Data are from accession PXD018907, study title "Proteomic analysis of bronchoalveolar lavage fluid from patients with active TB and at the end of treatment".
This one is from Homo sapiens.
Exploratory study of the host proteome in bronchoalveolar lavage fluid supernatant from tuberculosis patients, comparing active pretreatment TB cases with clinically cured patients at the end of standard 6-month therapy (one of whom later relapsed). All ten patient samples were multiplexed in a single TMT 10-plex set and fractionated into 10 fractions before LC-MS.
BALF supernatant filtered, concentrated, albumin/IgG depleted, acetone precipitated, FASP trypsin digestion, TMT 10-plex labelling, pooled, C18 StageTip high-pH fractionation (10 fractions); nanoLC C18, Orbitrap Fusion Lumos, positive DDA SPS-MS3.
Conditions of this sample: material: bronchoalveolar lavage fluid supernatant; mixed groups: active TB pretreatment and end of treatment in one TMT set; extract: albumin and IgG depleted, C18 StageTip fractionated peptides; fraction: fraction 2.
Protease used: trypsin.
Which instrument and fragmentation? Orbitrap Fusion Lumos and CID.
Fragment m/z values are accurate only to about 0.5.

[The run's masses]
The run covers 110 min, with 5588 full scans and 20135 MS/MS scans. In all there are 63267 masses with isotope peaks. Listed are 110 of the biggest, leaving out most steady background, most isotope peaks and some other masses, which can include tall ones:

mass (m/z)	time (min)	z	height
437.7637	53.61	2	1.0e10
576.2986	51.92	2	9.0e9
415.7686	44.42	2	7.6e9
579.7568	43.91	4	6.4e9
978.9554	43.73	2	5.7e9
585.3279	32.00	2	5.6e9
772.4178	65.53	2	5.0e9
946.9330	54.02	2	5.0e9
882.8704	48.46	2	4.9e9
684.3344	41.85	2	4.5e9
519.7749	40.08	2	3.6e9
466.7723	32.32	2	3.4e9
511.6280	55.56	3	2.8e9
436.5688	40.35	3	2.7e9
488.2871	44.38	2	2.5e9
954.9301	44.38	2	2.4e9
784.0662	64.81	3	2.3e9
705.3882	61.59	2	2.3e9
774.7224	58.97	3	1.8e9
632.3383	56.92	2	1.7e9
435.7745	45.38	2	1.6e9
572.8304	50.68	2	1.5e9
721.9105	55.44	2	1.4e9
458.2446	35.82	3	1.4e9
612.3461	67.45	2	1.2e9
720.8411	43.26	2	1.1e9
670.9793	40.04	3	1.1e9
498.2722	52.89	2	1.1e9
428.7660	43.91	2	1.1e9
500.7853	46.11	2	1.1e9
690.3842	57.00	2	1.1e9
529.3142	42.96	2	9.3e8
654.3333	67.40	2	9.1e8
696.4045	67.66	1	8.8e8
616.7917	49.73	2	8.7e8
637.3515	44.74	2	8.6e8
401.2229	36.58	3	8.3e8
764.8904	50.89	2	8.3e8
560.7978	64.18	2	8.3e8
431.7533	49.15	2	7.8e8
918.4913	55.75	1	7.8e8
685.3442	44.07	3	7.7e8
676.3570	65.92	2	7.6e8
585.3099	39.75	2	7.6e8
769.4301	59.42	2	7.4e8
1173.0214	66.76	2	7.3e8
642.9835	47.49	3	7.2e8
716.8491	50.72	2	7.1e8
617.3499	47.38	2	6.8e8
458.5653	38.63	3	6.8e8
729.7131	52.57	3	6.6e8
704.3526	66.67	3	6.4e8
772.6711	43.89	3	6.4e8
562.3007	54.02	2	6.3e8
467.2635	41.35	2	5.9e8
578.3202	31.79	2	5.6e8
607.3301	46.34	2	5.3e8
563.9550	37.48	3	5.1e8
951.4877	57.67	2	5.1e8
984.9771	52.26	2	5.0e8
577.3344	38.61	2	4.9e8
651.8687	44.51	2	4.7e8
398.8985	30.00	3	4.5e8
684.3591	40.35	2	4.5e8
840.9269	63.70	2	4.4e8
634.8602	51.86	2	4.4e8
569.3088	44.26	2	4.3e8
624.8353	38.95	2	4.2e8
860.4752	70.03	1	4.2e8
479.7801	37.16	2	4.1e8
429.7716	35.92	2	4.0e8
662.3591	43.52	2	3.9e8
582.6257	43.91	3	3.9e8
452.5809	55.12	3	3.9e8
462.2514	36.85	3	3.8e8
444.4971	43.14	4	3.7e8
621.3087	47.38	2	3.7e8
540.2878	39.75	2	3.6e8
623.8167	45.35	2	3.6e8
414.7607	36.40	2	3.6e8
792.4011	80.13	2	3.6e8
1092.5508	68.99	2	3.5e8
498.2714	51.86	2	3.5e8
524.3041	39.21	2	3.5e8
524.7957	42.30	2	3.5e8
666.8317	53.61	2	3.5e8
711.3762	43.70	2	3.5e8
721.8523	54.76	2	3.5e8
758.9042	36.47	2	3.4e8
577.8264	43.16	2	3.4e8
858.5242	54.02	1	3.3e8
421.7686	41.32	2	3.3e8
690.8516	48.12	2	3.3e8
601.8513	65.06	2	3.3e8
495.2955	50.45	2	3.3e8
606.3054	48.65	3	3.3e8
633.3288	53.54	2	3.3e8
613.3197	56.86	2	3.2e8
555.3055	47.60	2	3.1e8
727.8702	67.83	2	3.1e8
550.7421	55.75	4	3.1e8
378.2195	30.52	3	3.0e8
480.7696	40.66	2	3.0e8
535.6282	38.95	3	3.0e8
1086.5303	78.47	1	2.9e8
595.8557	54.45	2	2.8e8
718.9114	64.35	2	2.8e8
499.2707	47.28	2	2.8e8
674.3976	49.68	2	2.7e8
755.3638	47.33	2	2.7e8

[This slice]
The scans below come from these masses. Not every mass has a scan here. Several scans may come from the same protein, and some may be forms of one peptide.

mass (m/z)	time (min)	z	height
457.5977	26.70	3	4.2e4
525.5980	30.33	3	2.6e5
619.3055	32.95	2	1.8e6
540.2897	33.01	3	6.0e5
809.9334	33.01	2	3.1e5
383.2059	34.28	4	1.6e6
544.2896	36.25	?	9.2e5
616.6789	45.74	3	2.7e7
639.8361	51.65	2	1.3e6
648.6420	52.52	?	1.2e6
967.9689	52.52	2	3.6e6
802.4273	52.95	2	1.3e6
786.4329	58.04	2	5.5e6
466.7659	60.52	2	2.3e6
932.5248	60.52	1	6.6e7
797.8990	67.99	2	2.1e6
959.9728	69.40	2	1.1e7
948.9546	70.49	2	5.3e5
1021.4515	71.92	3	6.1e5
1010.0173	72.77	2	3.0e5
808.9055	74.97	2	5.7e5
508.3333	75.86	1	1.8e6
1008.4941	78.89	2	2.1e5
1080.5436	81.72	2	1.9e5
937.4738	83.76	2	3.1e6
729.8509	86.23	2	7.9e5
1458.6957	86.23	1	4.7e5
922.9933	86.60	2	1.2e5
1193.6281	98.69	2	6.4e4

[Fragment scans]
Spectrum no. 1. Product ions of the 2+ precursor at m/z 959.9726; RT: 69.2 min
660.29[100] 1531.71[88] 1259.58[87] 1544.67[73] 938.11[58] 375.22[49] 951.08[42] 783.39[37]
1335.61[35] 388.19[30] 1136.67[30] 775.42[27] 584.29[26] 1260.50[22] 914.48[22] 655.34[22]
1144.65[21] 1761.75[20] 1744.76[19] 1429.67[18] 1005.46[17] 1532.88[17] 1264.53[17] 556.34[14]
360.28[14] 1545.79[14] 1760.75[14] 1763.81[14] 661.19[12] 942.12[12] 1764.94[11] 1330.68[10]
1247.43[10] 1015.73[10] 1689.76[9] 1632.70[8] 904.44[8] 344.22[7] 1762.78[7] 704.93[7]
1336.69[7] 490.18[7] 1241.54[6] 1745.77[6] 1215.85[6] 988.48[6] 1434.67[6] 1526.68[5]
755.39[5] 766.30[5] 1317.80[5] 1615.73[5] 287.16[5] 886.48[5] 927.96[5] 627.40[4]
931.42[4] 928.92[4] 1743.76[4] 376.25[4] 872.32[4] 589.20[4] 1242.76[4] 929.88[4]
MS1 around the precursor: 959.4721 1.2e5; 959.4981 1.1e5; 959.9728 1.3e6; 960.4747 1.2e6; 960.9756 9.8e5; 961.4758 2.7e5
Sequence: [+229.1629]-GTPVAQMTEDAVDAER
How sure: confident, 99%
Other contenders: nothing close
Peak identities: 375.22 (y_3), 490.18 (y_4), 589.20 (y_5), 660.29 (y_6), 775.42 (y_7), 904.44 (y_8), 1005.46 (y_9), 1264.53 (y_11), 1335.61 (y_12), 1434.67 (y_13), 1531.71 (y_14), 1632.70 (y_15), 388.19 (b_2), 584.29 (b_4), 655.34 (b_5), 783.39 (b_6), 914.48 (b_7), 1144.65 (b_9), 1259.58 (b_10), 1330.68 (b_11), 1429.67 (b_12), 1544.67 (b_13), 1744.76 (b_15), 988.48 (y_9-NH3), 1247.43 (y_11-NH3), 1241.54 (b_10-H2O), 1526.68 (b_13-H2O), 360.28 (a_2), 556.34 (a_4), 627.40 (a_5), 755.39 (a_6), 886.48 (a_7), 951.08 (precursor-H2O^2), 376.25 (y_3 M+1), 661.19 (y_6 M+1), 1260.50 (b_10 M+1), 1336.69 (y_12 M+1), 1532.88 (y_14 M+1), 1545.79 (b_13 M+1), 1745.77 (b_15 M+1)

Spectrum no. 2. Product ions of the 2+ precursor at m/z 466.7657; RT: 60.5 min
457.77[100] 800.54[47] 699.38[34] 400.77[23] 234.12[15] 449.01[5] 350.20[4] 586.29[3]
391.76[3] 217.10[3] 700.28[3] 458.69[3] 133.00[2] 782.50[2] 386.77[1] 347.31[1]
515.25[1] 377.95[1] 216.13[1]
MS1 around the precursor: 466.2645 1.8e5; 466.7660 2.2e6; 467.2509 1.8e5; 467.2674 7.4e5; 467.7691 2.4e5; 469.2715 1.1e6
Sequence: [+229.1629]-VADALTN
How sure: confident, 99%
Other contenders: nothing close
Peak identities: 133.00 (y_1), 234.12 (y_2), 699.38 (b_5), 800.54 (b_6), 216.13 (y_2-H2O), 217.10 (y_2-NH3), 782.50 (b_6-H2O), 457.77 (precursor-H2O^2), 700.28 (b_5 M+1)

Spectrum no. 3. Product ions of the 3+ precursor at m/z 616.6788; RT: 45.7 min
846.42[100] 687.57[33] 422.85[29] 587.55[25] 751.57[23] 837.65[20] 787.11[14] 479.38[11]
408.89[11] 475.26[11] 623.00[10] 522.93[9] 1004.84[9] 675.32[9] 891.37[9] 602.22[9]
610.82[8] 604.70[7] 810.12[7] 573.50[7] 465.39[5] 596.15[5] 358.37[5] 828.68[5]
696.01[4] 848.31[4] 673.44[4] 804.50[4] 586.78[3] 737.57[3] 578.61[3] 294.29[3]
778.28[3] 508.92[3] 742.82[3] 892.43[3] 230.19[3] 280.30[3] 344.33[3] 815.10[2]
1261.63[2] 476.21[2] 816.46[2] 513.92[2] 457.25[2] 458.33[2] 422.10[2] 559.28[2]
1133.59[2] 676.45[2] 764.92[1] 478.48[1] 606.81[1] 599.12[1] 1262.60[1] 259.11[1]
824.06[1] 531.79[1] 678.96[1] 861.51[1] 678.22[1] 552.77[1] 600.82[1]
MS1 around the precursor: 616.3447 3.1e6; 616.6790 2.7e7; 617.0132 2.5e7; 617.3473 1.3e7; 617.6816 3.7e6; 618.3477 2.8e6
Sequence: [+229.1629]-K[+229.1629]QELSEAEQATR
How sure: confident, 99%
Other contenders: nothing close
Peak identities: 475.26 (y_4), 675.32 (y_6), 804.50 (y_7), 891.37 (y_8), 1004.84 (y_9), 1133.59 (y_10), 1261.63 (y_11), 294.29 (b_1^2), 358.37 (b_2^2), 422.85 (b_3^2), 479.38 (b_4^2), 522.93 (b_5^2), 751.57 (b_9^2), 787.11 (b_10^2), 837.65 (b_11^2), 457.25 (y_4-H2O), 828.68 (b_11-H2O^2), 816.46 (a_3), 587.55 (b_1 or b_6^2), 687.57 (a_2 or b_8^2), 610.82 (precursor-H2O^3), 476.21 (y_4 M+1), 676.45 (y_6 M+1), 892.43 (y_8 M+1), 1262.60 (y_11 M+1)

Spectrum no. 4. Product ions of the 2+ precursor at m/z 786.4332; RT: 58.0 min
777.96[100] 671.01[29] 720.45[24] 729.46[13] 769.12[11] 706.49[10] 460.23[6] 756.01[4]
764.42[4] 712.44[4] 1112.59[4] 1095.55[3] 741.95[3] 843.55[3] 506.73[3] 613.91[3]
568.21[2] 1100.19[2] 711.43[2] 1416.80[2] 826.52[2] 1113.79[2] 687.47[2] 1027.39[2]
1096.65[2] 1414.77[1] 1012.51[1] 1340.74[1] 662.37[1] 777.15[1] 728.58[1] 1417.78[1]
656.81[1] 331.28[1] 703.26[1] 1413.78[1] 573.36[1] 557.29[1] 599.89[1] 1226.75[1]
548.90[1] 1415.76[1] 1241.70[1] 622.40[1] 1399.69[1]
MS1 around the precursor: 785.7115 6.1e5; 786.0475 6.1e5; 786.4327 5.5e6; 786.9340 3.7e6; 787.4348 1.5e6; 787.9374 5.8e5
Sequence: [+229.1629]-TELRPGETLNVN
How sure: confident, 99%
Other contenders: nothing close
Peak identities: 843.55 (y_8), 1112.59 (y_10), 460.23 (b_2), 729.46 (b_4), 506.73 (b_7^2), 1226.75 (b_9), 613.91 (b_9^2), 1340.74 (b_10), 671.01 (b_10^2), 720.45 (b_11^2), 712.44 (b_4-NH3), 1113.79 (y_10 M+1)

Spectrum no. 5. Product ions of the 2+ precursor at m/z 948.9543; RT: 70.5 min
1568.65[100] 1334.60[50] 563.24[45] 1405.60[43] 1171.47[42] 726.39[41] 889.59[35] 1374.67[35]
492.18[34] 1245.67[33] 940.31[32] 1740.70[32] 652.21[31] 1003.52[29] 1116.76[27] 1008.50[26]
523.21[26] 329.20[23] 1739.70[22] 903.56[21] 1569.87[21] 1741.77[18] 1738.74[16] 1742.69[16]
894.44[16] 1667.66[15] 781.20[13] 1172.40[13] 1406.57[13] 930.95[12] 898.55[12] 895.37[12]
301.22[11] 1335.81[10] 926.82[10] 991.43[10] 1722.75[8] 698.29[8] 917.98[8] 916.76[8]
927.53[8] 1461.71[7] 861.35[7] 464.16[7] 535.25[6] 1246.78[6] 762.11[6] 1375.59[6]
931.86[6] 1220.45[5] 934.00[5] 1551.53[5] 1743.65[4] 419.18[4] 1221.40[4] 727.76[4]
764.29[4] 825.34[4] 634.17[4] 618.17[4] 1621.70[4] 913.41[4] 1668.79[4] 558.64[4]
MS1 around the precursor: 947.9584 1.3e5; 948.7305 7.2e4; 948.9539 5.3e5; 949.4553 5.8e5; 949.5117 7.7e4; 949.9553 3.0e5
Sequence: [+229.1629]-VYAYYNLEESC[+57.0215]TR
How sure: confident, 99%
Other contenders: nothing close
Peak identities: 523.21 (y_4), 652.21 (y_5), 781.20 (y_6), 894.44 (y_7), 1008.50 (y_8), 1171.47 (y_9), 1334.60 (y_10), 1405.60 (y_11), 1568.65 (y_12), 329.20 (b_1), 492.18 (b_2), 563.24 (b_3), 726.39 (b_4), 889.59 (b_5), 1003.52 (b_6), 1116.76 (b_7), 1245.67 (b_8), 1374.67 (b_9), 1461.71 (b_10), 1621.70 (b_11), 1722.75 (b_12), 419.18 (y_3-NH3), 634.17 (y_5-H2O), 764.29 (y_6-NH3), 991.43 (y_8-NH3), 301.22 (a_1), 464.16 (a_2), 535.25 (a_3), 698.29 (a_4), 861.35 (a_5), 940.31 (precursor-H2O^2), 895.37 (y_7 M+1), 1172.40 (y_9 M+1), 1246.78 (b_8 M+1), 1375.59 (b_9 M+1), 1406.57 (y_11 M+1)

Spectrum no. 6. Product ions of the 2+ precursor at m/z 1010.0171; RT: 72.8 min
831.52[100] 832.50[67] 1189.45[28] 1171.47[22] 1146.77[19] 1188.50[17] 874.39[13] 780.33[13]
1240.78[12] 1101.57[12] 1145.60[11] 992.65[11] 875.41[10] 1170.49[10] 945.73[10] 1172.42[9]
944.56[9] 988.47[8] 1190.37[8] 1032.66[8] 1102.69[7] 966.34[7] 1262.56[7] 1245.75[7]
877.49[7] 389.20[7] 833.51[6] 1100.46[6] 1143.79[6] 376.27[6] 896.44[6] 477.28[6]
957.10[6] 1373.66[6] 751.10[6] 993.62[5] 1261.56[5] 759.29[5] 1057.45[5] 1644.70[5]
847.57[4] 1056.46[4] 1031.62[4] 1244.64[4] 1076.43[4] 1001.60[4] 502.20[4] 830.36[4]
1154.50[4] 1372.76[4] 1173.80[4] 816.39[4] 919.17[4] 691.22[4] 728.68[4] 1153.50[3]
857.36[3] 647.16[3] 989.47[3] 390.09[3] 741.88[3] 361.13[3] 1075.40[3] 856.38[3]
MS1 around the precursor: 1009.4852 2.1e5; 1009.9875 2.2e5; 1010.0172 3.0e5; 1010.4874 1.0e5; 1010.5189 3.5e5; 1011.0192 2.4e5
Sequence: DIC[+57.0215]EEQVNSLPGSITK[+229.1629]
How sure: confident, 99%
Other contenders: nothing close
Peak identities: 376.27 (y_1), 477.28 (y_2), 831.52 (y_6), 944.56 (y_7), 1031.62 (y_8), 1145.60 (y_9), 1244.64 (y_10), 1372.76 (y_11), 389.20 (b_3), 647.16 (b_5), 874.39 (b_7), 988.47 (b_8), 1075.40 (b_9), 1188.50 (b_10), 856.38 (b_7-H2O), 857.36 (b_7-NH3), 1057.45 (b_9-H2O), 1170.49 (b_10-H2O), 1171.47 (b_10-NH3), 361.13 (a_3), 832.50 (y_6 M+1), 989.47 (b_8 M+1), 1172.42 (b_10-NH3 M+1)

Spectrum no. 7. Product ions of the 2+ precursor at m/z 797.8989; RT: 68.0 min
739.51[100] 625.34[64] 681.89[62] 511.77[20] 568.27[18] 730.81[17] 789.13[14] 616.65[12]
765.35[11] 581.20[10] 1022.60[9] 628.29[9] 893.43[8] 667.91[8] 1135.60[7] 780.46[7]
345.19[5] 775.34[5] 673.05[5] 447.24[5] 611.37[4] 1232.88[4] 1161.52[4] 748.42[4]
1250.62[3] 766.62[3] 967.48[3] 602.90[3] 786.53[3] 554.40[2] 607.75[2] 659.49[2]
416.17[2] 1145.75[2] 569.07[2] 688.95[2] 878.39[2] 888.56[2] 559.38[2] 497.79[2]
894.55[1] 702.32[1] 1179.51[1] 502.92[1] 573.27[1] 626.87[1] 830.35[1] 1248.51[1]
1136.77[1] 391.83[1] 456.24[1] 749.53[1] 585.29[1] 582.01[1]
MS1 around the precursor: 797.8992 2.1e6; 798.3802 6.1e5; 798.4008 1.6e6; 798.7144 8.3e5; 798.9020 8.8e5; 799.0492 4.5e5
Sequence: [+229.1629]-DAPDHQELNLDV
How sure: confident, 99%
Other contenders: nothing close
Peak identities: 967.48 (y_8), 1250.62 (y_11), 345.19 (b_1), 416.17 (b_2), 628.29 (b_4), 765.35 (b_5), 893.43 (b_6), 447.24 (b_6^2), 1022.60 (b_7), 511.77 (b_7^2), 1135.60 (b_8), 568.27 (b_8^2), 625.34 (b_9^2), 681.89 (b_10^2), 739.51 (b_11^2), 1161.52 (y_10-H2O), 581.20 (y_10-H2O^2), 730.81 (b_11-NH3^2 or b_11-H2O^2), 789.13 (precursor-H2O^2), 894.55 (b_6 M+1), 1136.77 (b_8 M+1)

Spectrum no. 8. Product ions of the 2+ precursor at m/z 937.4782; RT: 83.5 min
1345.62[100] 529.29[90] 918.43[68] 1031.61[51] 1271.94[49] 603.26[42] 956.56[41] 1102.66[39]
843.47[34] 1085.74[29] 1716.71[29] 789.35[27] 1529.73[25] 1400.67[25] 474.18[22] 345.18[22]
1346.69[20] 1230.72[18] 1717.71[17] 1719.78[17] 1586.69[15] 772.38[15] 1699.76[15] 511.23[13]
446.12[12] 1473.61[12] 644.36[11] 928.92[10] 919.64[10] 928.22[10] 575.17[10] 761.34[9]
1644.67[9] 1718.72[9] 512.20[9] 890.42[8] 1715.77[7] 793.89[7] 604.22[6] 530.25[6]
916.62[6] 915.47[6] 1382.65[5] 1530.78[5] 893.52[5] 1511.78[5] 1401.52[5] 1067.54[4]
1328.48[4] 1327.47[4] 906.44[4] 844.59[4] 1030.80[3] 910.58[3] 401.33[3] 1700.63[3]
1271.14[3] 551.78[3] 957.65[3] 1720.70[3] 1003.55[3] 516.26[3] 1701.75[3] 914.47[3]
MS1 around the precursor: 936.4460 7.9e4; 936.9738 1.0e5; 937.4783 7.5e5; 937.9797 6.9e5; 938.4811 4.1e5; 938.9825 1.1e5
Sequence: [+229.1629]-DEEWELAQDQLIR
How sure: confident, 99%
Other contenders: nothing close
Peak identities: 401.33 (y_3), 529.29 (y_4), 644.36 (y_5), 772.38 (y_6), 843.47 (y_7), 956.56 (y_8), 1085.74 (y_9), 1400.67 (y_11), 1529.73 (y_12), 345.18 (b_1), 474.18 (b_2), 603.26 (b_3), 789.35 (b_4), 918.43 (b_5), 1031.61 (b_6), 1102.66 (b_7), 1345.62 (b_9), 1473.61 (b_10), 1586.69 (b_11), 1699.76 (b_12), 511.23 (y_4-H2O), 1067.54 (y_9-H2O), 1382.65 (y_11-H2O), 1511.78 (y_12-H2O), 1327.47 (b_9-H2O), 1328.48 (b_9-NH3), 446.12 (a_2), 575.17 (a_3), 761.34 (a_4), 890.42 (a_5), 1003.55 (a_6), 928.22 (precursor-H2O^2), 530.25 (y_4 M+1), 604.22 (b_3 M+1), 844.59 (y_7 M+1), 957.65 (y_8 M+1), 1346.69 (b_9 M+1), 1401.52 (y_11 M+1), 1530.78 (y_12 M+1), 1700.63 (b_12 M+1)

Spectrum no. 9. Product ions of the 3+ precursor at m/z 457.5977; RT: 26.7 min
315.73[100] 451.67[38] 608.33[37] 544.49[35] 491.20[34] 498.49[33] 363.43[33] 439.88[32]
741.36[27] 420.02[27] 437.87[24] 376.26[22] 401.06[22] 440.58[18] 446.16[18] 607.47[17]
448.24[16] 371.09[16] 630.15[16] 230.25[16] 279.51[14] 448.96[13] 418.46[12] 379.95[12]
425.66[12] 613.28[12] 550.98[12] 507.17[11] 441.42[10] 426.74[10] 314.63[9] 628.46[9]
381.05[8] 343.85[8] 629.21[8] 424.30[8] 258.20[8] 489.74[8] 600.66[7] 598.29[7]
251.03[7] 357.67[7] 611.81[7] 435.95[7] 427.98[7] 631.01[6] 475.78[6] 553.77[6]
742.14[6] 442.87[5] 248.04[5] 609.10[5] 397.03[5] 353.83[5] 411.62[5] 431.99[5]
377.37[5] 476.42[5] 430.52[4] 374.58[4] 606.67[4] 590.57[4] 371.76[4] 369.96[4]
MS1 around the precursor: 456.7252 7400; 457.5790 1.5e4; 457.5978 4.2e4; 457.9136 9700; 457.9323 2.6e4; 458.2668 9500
Sequence: [+229.1629]-REDIHDK[+229.1629]
How sure: fairly confident, 90%
Other contenders: nothing close
Peak identities: 376.26 (y_1), 491.20 (y_2), 628.46 (y_3), 314.63 (y_3^2), 741.36 (y_4), 371.09 (y_4^2), 630.15 (b_3), 315.73 (b_3^2), 440.58 (b_5^2), 498.49 (b_6^2), 613.28 (b_3-NH3), 451.67 (precursor-H2O^3), 377.37 (y_1 M+1), 631.01 (b_3 M+1)

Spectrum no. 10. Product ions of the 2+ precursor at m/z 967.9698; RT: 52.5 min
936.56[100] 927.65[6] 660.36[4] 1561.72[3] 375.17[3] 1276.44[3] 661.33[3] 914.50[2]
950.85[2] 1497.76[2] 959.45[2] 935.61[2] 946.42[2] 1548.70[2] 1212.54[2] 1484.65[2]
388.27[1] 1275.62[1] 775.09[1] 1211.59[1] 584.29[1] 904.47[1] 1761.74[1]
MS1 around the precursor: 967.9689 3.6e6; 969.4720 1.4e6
Relative to scan 1, this peptide measures about 15.99 Da heavier. Recurring here: scan 1's b_2, y_3 and y_6. Shifted by that mass: that scan's b_10 to 1275.62.
Sequence: [+229.1629]-GTPVAQM[+15.9949]TEDAVDAER
How sure: fairly confident, 90%
Other contenders: nothing close
Peak identities: 375.17 (y_3), 660.36 (y_6), 388.27 (b_2), 1275.62 (b_10)

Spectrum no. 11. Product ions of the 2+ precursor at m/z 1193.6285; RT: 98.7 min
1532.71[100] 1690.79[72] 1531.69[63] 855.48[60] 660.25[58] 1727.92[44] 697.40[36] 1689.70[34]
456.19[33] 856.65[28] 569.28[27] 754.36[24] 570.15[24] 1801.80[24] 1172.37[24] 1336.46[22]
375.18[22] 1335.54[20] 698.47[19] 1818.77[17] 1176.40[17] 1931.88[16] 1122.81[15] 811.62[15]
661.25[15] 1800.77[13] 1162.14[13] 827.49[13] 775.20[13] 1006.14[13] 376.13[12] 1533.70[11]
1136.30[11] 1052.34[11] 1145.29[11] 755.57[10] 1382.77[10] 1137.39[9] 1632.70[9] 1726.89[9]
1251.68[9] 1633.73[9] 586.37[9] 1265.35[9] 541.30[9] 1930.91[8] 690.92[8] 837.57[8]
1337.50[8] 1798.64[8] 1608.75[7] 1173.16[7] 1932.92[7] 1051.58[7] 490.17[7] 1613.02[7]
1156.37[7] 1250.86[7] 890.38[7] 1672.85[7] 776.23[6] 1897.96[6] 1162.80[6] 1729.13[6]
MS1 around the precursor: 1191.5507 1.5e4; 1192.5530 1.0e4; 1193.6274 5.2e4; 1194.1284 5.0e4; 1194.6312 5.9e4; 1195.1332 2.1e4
Relative to scan 1, the neutral mass is about 467.31 Da heavier. Shared peaks include that scan's y_3, y_4, y_6, y_7, y_12, y_14 and y_15. Moved by the same mass: that scan's b_2 to 855.48 (b_6 here), b_4 to 1051.58 (b_8 here), b_5 to 1122.81 (b_9 here), b_6 to 1250.86 (b_10 here), b_10 to 1726.89 (b_14 here).
Sequence: [+229.1629]-ILLQGTPVAQMTEDAVDAER
How sure: confident, 98%
Other contenders: nothing close
Peak identities: 375.18 (y_3), 490.17 (y_4), 660.25 (y_6), 775.20 (y_7), 1136.30 (y_10), 1335.54 (y_12), 1531.69 (y_14), 1632.70 (y_15), 1689.70 (y_16), 1930.91 (y_18), 456.19 (b_2), 569.28 (b_3), 697.40 (b_4), 754.36 (b_5), 855.48 (b_6), 1051.58 (b_8), 1122.81 (b_9), 1250.86 (b_10), 1726.89 (b_14), 1800.77 (y_17-NH3), 837.57 (b_6-H2O), 541.30 (a_3), 827.49 (a_6), 661.25 (y_6 M+1), 698.47 (b_4 M+1), 776.23 (y_7 M+1), 856.65 (b_6 M+1), 1137.39 (y_10 M+1), 1633.73 (y_15 M+1)

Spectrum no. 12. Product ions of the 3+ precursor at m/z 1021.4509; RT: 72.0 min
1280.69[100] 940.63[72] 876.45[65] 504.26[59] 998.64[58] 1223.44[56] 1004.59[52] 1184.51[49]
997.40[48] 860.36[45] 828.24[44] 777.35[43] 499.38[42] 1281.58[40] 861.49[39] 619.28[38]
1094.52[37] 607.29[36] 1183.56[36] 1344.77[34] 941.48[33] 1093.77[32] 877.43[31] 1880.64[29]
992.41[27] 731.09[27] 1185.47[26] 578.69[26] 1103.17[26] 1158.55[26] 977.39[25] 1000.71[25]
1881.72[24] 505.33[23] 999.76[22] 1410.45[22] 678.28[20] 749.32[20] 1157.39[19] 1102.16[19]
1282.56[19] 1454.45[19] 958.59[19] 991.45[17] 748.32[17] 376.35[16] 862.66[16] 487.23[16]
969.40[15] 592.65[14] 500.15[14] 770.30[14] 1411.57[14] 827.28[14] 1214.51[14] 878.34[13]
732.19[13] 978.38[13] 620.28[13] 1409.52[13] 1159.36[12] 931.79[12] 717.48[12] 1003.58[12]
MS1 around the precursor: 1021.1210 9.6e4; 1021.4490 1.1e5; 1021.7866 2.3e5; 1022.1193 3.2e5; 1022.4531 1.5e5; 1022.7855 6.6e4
Sequence: [+229.1629]-DTWVEHWPEEDEC[+57.0215]QDEEN[+0.9840]QK[+229.1629]
How sure: fairly confident, 95%
Other contenders: nothing close
Peak identities: 376.35 (y_1), 504.26 (y_2), 619.28 (y_3), 748.32 (y_4), 877.43 (y_5), 992.41 (y_6), 1409.52 (y_9), 940.63 (y_13^2), 1102.16 (y_15^2), 860.36 (b_5), 997.40 (b_6), 499.38 (b_6^2), 1183.56 (b_7), 770.30 (b_10^2), 1093.77 (b_15^2), 487.23 (y_2-NH3), 969.40 (a_6), 827.28 (y_11^2 or b_11^2), 931.79 (y_13-NH3^2 or y_13-H2O^2), 505.33 (y_2 M+1), 620.28 (y_3 M+1), 878.34 (y_5 M+1)

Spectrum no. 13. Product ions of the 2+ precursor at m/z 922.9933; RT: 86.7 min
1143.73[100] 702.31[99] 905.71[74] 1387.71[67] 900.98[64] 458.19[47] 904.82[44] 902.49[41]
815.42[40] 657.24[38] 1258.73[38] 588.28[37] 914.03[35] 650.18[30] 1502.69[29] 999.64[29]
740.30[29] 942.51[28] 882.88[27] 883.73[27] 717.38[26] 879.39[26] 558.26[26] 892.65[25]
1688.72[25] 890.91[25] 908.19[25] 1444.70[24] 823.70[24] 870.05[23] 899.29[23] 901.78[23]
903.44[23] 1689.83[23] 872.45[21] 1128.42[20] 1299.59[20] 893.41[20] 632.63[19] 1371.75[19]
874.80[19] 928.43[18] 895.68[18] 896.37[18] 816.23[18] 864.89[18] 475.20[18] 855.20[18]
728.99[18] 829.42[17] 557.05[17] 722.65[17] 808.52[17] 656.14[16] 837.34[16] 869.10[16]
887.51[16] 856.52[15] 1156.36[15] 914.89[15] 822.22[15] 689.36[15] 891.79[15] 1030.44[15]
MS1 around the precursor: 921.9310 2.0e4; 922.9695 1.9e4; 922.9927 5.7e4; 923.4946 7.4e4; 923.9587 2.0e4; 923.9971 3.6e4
Sequence: [+229.1629]-LDEDIIAEENIVSR
How sure: confident, 99%
Other contenders: nothing close
Peak identities: 588.28 (y_5), 717.38 (y_6), 1030.44 (y_9), 1143.73 (y_10), 1258.73 (y_11), 1387.71 (y_12), 1502.69 (y_13), 458.19 (b_2), 702.31 (b_4), 815.42 (b_5), 928.43 (b_6), 999.64 (b_7), 1371.75 (b_10), 829.42 (y_7-NH3), 914.03 (precursor-H2O^2), 816.23 (b_5 M+1)

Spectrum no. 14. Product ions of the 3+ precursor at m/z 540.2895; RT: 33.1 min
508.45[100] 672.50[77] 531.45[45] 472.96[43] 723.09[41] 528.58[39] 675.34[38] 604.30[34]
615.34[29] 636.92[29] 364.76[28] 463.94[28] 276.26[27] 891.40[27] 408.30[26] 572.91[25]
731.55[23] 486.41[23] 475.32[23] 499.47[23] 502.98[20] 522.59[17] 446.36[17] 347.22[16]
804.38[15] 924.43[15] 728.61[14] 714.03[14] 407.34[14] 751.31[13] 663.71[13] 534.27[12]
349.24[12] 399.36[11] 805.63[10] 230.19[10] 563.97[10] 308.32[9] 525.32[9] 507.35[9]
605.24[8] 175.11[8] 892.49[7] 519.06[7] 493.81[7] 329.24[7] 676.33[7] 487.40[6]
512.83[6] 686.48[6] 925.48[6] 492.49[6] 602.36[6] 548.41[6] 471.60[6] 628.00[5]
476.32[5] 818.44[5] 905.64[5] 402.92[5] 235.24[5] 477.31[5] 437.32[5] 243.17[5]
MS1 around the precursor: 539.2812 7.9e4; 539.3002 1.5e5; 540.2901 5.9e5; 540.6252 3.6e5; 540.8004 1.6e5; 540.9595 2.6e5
Against scan 3, this peptide measures about 229.17 Da lighter. Shared peaks include scan 3's y_4, y_6, y_7 and y_8. Moved by the same mass, divided by the ion's charge: that scan's b_3^2 to 308.32, b_4^2 to 364.76, b_5^2 to 408.30, b_9^2 to 636.92, b_10^2 to 672.50.
Sequence: K[+229.1629]QELSEAEQATR
How sure: fairly confident, 90%
Other contenders: [+229.1629]-KQELSEAEQATR [doubtful, 5%]
Positional isomers that this scan does not fully resolve.
Peak identities, assuming the first: 175.11 (y_1), 276.26 (y_2), 347.22 (y_3), 475.32 (y_4), 604.30 (y_5), 675.34 (y_6), 804.38 (y_7), 402.92 (y_7^2), 891.40 (y_8), 446.36 (y_8^2), 502.98 (y_9^2), 486.41 (b_2), 615.34 (b_3), 308.32 (b_3^2), 364.76 (b_4^2), 408.30 (b_5^2), 472.96 (b_6^2), 508.45 (b_7^2), 572.91 (b_8^2), 636.92 (b_9^2), 672.50 (b_10^2), 723.09 (b_11^2), 437.32 (y_8-H2O^2), 493.81 (y_9-H2O^2), 463.94 (b_6-H2O^2), 499.47 (b_7-H2O^2), 563.97 (b_8-H2O^2), 628.00 (b_9-H2O^2), 714.03 (b_11-H2O^2), 534.27 (precursor-H2O^3), 476.32 (y_4 M+1), 487.40 (b_2 M+1), 605.24 (y_5 M+1), 676.33 (y_6 M+1), 892.49 (y_8 M+1)

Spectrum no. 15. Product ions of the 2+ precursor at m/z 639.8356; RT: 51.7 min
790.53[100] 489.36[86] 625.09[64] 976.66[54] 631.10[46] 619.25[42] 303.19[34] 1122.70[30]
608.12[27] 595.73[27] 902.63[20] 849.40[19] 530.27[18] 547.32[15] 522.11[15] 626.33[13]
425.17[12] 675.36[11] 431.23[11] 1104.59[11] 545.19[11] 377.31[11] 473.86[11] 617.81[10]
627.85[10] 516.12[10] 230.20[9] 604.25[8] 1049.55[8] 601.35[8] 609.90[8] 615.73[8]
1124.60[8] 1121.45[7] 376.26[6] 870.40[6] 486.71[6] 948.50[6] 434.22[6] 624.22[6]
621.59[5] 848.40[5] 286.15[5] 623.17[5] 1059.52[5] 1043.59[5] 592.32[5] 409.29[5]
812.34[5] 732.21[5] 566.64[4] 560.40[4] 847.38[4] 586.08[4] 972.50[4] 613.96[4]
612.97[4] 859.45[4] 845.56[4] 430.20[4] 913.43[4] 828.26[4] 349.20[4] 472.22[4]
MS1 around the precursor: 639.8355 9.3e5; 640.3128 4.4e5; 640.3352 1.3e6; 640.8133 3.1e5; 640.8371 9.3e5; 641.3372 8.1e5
Sequence: [+229.1629]-FGIQDGEQR
How sure: confident, 99%
Other contenders: nothing close
Peak identities: 303.19 (y_2), 489.36 (y_4), 604.25 (y_5), 845.56 (y_7), 902.63 (y_8), 377.31 (b_1), 434.22 (b_2), 547.32 (b_3), 675.36 (b_4), 790.53 (b_5), 847.38 (b_6), 976.66 (b_7), 1104.59 (b_8), 286.15 (y_2-NH3), 472.22 (y_4-NH3), 349.20 (a_1), 631.10 (precursor-H2O^2)

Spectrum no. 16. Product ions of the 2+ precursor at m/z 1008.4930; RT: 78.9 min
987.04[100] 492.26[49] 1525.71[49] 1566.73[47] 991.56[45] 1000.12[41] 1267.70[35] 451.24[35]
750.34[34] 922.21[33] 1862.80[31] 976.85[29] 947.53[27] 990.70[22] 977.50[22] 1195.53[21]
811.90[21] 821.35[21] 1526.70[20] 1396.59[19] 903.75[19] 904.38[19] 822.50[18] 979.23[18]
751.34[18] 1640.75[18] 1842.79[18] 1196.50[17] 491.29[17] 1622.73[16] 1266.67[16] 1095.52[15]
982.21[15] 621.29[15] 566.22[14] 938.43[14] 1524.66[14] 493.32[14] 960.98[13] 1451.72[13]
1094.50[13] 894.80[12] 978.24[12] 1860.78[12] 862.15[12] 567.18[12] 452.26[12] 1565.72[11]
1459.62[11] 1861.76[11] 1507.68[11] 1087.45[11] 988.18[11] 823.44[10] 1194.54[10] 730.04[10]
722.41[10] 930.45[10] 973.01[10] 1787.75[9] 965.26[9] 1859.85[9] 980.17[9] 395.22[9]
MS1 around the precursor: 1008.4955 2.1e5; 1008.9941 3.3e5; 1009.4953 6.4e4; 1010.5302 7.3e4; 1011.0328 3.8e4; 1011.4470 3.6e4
Sequence: [+229.1629]-FDEEATGTIQEDYLR
How sure: confident, 99%
Other contenders: nothing close
Peak identities: 451.24 (y_3), 566.22 (y_4), 1094.50 (y_9), 1195.53 (y_10), 1266.67 (y_11), 1524.66 (y_13), 492.26 (b_2), 621.29 (b_3), 750.34 (b_4), 821.35 (b_5), 922.21 (b_6), 1565.72 (b_12), 1507.68 (y_13-NH3), 1622.73 (y_14-NH3), 904.38 (b_6-H2O), 722.41 (a_4), 452.26 (y_3 M+1), 493.32 (b_2 M+1), 751.34 (b_4 M+1), 1196.50 (y_10 M+1)

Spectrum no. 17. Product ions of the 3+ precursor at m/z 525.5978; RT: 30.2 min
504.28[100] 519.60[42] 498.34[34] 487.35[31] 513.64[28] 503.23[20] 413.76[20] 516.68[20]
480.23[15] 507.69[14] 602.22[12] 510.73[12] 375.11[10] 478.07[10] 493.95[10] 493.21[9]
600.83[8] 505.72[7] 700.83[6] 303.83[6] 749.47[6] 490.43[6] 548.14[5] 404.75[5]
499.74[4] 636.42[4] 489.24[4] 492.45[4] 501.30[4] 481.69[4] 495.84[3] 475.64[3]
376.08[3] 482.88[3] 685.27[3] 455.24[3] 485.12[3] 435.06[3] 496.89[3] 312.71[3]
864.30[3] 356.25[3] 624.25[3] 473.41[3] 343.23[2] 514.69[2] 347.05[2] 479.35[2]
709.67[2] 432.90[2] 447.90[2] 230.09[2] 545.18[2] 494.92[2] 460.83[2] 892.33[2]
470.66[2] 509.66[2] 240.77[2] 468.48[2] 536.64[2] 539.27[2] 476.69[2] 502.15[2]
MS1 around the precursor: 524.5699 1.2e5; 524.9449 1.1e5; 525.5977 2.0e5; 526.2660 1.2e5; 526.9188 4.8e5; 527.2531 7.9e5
Sequence: [+229.1629]-LHSGSDM[+15.9949]VQAER
How sure: confident, 99%
Other contenders: nothing close
Peak identities: 375.11 (y_3), 503.23 (y_4), 602.22 (y_5), 864.30 (y_7), 548.14 (y_10^2), 343.23 (b_1), 480.23 (b_2), 624.25 (b_4), 413.76 (b_6^2), 487.35 (b_7^2), 700.83 (b_11^2), 478.07 (b_7-H2O^2), 519.60 (precursor-H2O^3), 376.08 (y_3 M+1)

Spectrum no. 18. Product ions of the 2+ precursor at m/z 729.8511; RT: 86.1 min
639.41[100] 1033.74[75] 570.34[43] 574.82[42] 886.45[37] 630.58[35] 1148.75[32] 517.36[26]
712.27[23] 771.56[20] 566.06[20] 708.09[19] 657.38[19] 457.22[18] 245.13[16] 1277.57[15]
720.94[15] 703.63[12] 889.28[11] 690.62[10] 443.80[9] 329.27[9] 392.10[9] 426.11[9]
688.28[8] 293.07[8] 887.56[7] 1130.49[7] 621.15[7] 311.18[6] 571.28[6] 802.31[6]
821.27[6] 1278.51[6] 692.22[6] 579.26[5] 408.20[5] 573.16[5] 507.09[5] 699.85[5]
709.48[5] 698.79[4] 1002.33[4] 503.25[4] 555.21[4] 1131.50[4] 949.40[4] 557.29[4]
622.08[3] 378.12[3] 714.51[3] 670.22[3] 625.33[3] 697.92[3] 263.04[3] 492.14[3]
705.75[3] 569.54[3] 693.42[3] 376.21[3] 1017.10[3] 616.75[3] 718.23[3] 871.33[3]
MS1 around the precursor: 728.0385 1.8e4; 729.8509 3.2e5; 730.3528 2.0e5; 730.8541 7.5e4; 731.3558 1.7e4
Sequence: [+229.1629]-VQLSNDFDEY
How sure: confident, 99%
Other contenders: nothing close
Peak identities: 311.18 (y_2), 426.11 (y_3), 573.16 (y_4), 688.28 (y_5), 802.31 (y_6), 889.28 (y_7), 1002.33 (y_8), 329.27 (b_1), 457.22 (b_2), 570.34 (b_3), 657.38 (b_4), 771.56 (b_5), 886.45 (b_6), 1277.57 (b_9), 293.07 (y_2-H2O), 408.20 (y_3-H2O), 555.21 (y_4-H2O), 670.22 (y_5-H2O), 871.33 (y_7-H2O), 639.41 (b_4-H2O), 720.94 (precursor-H2O^2), 571.28 (b_3 M+1), 887.56 (b_6 M+1), 1278.51 (b_9 M+1)

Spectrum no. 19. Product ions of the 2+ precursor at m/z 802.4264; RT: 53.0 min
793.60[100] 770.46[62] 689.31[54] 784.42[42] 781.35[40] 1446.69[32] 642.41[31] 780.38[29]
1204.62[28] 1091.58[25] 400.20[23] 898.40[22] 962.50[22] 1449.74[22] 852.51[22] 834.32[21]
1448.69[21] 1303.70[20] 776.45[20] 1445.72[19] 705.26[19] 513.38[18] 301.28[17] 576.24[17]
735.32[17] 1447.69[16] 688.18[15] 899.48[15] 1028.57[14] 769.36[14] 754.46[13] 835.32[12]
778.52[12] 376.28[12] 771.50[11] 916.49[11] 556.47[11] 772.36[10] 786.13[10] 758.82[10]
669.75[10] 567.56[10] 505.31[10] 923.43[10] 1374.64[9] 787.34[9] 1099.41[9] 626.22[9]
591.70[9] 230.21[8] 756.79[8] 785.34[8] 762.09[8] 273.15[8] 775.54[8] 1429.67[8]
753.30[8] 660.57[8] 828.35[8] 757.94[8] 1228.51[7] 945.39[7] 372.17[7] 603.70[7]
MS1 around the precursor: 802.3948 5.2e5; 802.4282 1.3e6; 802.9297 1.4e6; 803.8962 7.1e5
Sequence: [+229.1629]-AVLEQEETAAASR
How sure: confident, 98%
Other contenders: nothing close
Peak identities: 576.24 (y_6), 705.26 (y_7), 834.32 (y_8), 962.50 (y_9), 1091.58 (y_10), 1204.62 (y_11), 1303.70 (y_12), 301.28 (b_1), 400.20 (b_2), 513.38 (b_3), 642.41 (b_4), 770.46 (b_5), 1028.57 (b_7), 1429.67 (b_12), 945.39 (y_9-NH3), 753.30 (b_5-NH3), 273.15 (a_1), 372.17 (a_2), 793.60 (precursor-H2O^2), 771.50 (b_5 M+1), 835.32 (y_8 M+1)

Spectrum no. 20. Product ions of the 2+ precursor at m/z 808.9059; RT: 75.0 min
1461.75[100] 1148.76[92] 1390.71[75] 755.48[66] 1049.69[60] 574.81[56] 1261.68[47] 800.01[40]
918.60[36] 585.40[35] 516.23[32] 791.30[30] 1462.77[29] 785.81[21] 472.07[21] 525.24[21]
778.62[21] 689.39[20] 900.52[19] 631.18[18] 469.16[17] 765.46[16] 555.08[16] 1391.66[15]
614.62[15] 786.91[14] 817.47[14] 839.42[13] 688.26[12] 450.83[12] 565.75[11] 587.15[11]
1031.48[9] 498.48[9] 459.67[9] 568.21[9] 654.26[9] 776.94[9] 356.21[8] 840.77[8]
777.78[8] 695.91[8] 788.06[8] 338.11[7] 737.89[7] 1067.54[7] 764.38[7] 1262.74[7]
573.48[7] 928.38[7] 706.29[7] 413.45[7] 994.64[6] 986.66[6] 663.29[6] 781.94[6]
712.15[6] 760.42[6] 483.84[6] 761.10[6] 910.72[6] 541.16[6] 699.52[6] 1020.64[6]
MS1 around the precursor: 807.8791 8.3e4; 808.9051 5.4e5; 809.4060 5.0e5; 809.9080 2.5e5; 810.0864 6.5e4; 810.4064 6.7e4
Sequence: [+229.1629]-LESEETMVLEAH
How sure: confident, 99%
Other contenders: nothing close
Peak identities: 356.21 (y_3), 469.16 (y_4), 568.21 (y_5), 699.52 (y_6), 573.48 (y_10^2), 472.07 (b_2), 688.26 (b_4), 817.47 (b_5), 918.60 (b_6), 1049.69 (b_7), 1148.76 (b_8), 1261.68 (b_9), 1390.71 (b_10), 1461.75 (b_11), 338.11 (y_3-H2O), 541.16 (b_3-H2O), 900.52 (b_6-H2O), 1031.48 (b_7-H2O), 800.01 (precursor-H2O^2), 1262.74 (b_9 M+1), 1391.66 (b_10 M+1), 1462.77 (b_11 M+1)

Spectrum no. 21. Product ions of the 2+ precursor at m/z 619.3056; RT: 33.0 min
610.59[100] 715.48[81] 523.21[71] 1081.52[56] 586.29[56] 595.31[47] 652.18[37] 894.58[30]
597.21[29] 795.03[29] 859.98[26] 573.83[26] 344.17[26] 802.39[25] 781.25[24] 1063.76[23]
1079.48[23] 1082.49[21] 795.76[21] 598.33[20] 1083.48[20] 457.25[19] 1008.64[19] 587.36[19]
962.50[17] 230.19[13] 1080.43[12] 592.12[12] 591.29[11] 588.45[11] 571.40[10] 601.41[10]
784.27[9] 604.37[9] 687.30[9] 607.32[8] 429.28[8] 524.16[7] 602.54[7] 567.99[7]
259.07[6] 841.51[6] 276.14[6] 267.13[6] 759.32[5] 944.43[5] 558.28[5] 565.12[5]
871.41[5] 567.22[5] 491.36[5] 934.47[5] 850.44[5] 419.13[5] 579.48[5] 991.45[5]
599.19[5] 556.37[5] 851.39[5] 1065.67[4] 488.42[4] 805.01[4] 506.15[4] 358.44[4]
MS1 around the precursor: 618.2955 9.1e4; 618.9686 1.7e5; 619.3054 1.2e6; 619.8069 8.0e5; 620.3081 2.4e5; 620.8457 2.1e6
Compared with scan 5, the neutral mass is about 659.30 Da lighter. The peaks in common include scan 5's y_4, y_5 and y_6. Moved by the same mass: scan 5's b_6 to 344.17 (b_1 here), b_7 to 457.25 (b_2 here), b_8 to 586.29 (b_3 here), b_9 to 715.48 (b_4 here), b_10 to 802.39 (b_5 here).
Sequence: [+229.1629]-NLEESC[+57.0215]TR
How sure: confident, 99%
Other contenders: nothing close
Peak identities: 276.14 (y_2), 523.21 (y_4), 652.18 (y_5), 781.25 (y_6), 344.17 (b_1), 457.25 (b_2), 586.29 (b_3), 715.48 (b_4), 802.39 (b_5), 962.50 (b_6), 259.07 (y_2-NH3), 419.13 (y_3-NH3), 506.15 (y_4-NH3), 944.43 (b_6-H2O), 429.28 (a_2), 558.28 (a_3), 934.47 (a_6), 610.59 (precursor-H2O^2), 524.16 (y_4 M+1), 587.36 (b_3 M+1)

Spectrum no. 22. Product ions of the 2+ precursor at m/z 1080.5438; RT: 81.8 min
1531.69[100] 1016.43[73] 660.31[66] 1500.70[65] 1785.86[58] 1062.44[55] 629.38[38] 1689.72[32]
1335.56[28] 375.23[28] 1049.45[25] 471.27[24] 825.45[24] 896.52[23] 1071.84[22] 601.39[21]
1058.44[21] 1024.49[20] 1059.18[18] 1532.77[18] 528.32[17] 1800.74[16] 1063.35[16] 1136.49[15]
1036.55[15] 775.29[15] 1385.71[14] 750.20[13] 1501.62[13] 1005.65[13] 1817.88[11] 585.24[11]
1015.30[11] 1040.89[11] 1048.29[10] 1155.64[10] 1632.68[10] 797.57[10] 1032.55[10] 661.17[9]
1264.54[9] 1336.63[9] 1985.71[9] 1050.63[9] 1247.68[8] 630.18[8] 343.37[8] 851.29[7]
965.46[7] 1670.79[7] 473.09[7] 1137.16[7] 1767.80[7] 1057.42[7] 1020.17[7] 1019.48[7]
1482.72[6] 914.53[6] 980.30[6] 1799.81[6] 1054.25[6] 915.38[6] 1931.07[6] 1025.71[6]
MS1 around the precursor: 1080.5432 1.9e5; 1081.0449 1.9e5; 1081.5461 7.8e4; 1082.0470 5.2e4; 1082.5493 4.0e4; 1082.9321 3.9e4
Against scan 11, this peptide measures about 226.17 Da lighter. Recurring here: scan 11's y_3, y_6, y_7, y_10, y_12, y_14, y_15 and y_16. Shifted by that mass: that scan's b_3 to 343.37 (b_1 here), b_4 to 471.27 (b_2 here), b_5 to 528.32 (b_3 here), b_6 to 629.38 (b_4 here), b_8 to 825.45 (b_6 here).
Sequence: [+229.1629]-LQGTPVAQMTEDAVDAER
How sure: confident, 99%
Other contenders: nothing close
Peak identities: 375.23 (y_3), 660.31 (y_6), 775.29 (y_7), 1136.49 (y_10), 1264.54 (y_11), 1335.56 (y_12), 1531.69 (y_14), 1632.68 (y_15), 1689.72 (y_16), 1817.88 (y_17), 343.37 (b_1), 471.27 (b_2), 528.32 (b_3), 629.38 (b_4), 825.45 (b_6), 896.52 (b_7), 1024.49 (b_8), 1155.64 (b_9), 1385.71 (b_11), 1500.70 (b_12), 1670.79 (b_14), 1785.86 (b_15), 473.09 (y_4-NH3), 1799.81 (y_17-H2O), 1800.74 (y_17-NH3), 1482.72 (b_12-H2O), 1767.80 (b_15-H2O), 601.39 (a_4), 797.57 (a_6), 1071.84 (precursor-H2O^2), 630.18 (b_4 M+1), 661.17 (y_6 M+1), 1336.63 (y_12 M+1), 1501.62 (b_12 M+1), 1532.77 (y_14 M+1)

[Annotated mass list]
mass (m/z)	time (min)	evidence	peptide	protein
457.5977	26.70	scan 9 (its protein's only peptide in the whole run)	[+229.1629]-REDIHDK[+229.1629]	EMP2 (rests on one peptide)
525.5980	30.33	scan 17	[+229.1629]-LHSGSDM[+15.9949]VQAER	C3
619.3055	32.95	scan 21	[+229.1629]-NLEESC[+57.0215]TR	C3
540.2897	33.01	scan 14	K[+229.1629]QELSEAEQATR (site uncertain)	C3
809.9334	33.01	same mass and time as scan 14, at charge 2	K[+229.1629]QELSEAEQATR (site uncertain)	C3
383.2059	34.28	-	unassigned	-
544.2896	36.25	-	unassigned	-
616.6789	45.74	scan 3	[+229.1629]-K[+229.1629]QELSEAEQATR	C3
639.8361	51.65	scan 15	[+229.1629]-FGIQDGEQR	C3
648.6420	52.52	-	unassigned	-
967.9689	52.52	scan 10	[+229.1629]-GTPVAQM[+15.9949]TEDAVDAER	C3
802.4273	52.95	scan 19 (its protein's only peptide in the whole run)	[+229.1629]-AVLEQEETAAASR	EPB41L3 (or a close relative) (rests on one peptide)
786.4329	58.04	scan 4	[+229.1629]-TELRPGETLNVN	C3
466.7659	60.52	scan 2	[+229.1629]-VADALTN	HBA1 (or a close relative)
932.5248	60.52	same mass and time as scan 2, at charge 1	[+229.1629]-VADALTN	HBA1 (or a close relative)
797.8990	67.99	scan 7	[+229.1629]-DAPDHQELNLDV	C3
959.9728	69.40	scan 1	[+229.1629]-GTPVAQMTEDAVDAER	C3
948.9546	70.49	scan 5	[+229.1629]-VYAYYNLEESC[+57.0215]TR	C3
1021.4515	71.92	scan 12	[+229.1629]-DTWVEHWPEEDEC[+57.0215]QDEEN[+0.9840]QK[+229.1629]	C3
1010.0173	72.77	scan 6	DIC[+57.0215]EEQVNSLPGSITK[+229.1629]	C3
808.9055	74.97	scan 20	[+229.1629]-LESEETMVLEAH	C3
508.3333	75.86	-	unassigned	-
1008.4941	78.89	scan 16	[+229.1629]-FDEEATGTIQEDYLR	MYL12A (or a close relative)
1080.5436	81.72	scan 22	[+229.1629]-LQGTPVAQMTEDAVDAER	C3
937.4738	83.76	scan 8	[+229.1629]-DEEWELAQDQLIR	GALNT6
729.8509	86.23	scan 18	[+229.1629]-VQLSNDFDEY	C3
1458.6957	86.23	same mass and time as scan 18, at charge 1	[+229.1629]-VQLSNDFDEY	C3
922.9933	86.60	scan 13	[+229.1629]-LDEDIIAEENIVSR	C3
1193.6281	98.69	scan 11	[+229.1629]-ILLQGTPVAQMTEDAVDAER	C3

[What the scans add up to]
- Scans 1, 3, 4, 5, 6, 7, 10, 11, 12, 13, 14, 15, 17, 18, 20, 21 and 22: 15 peptides of Complement C3 (C3, P01024). These scans cover residues 36-47, 273-281, 332-343, 428-439, 463-474, 751-764, 980-999, 1156-1171, 1285-1296, 1479-1491, 1552-1561 and 1625-1644 of its 1663 residues.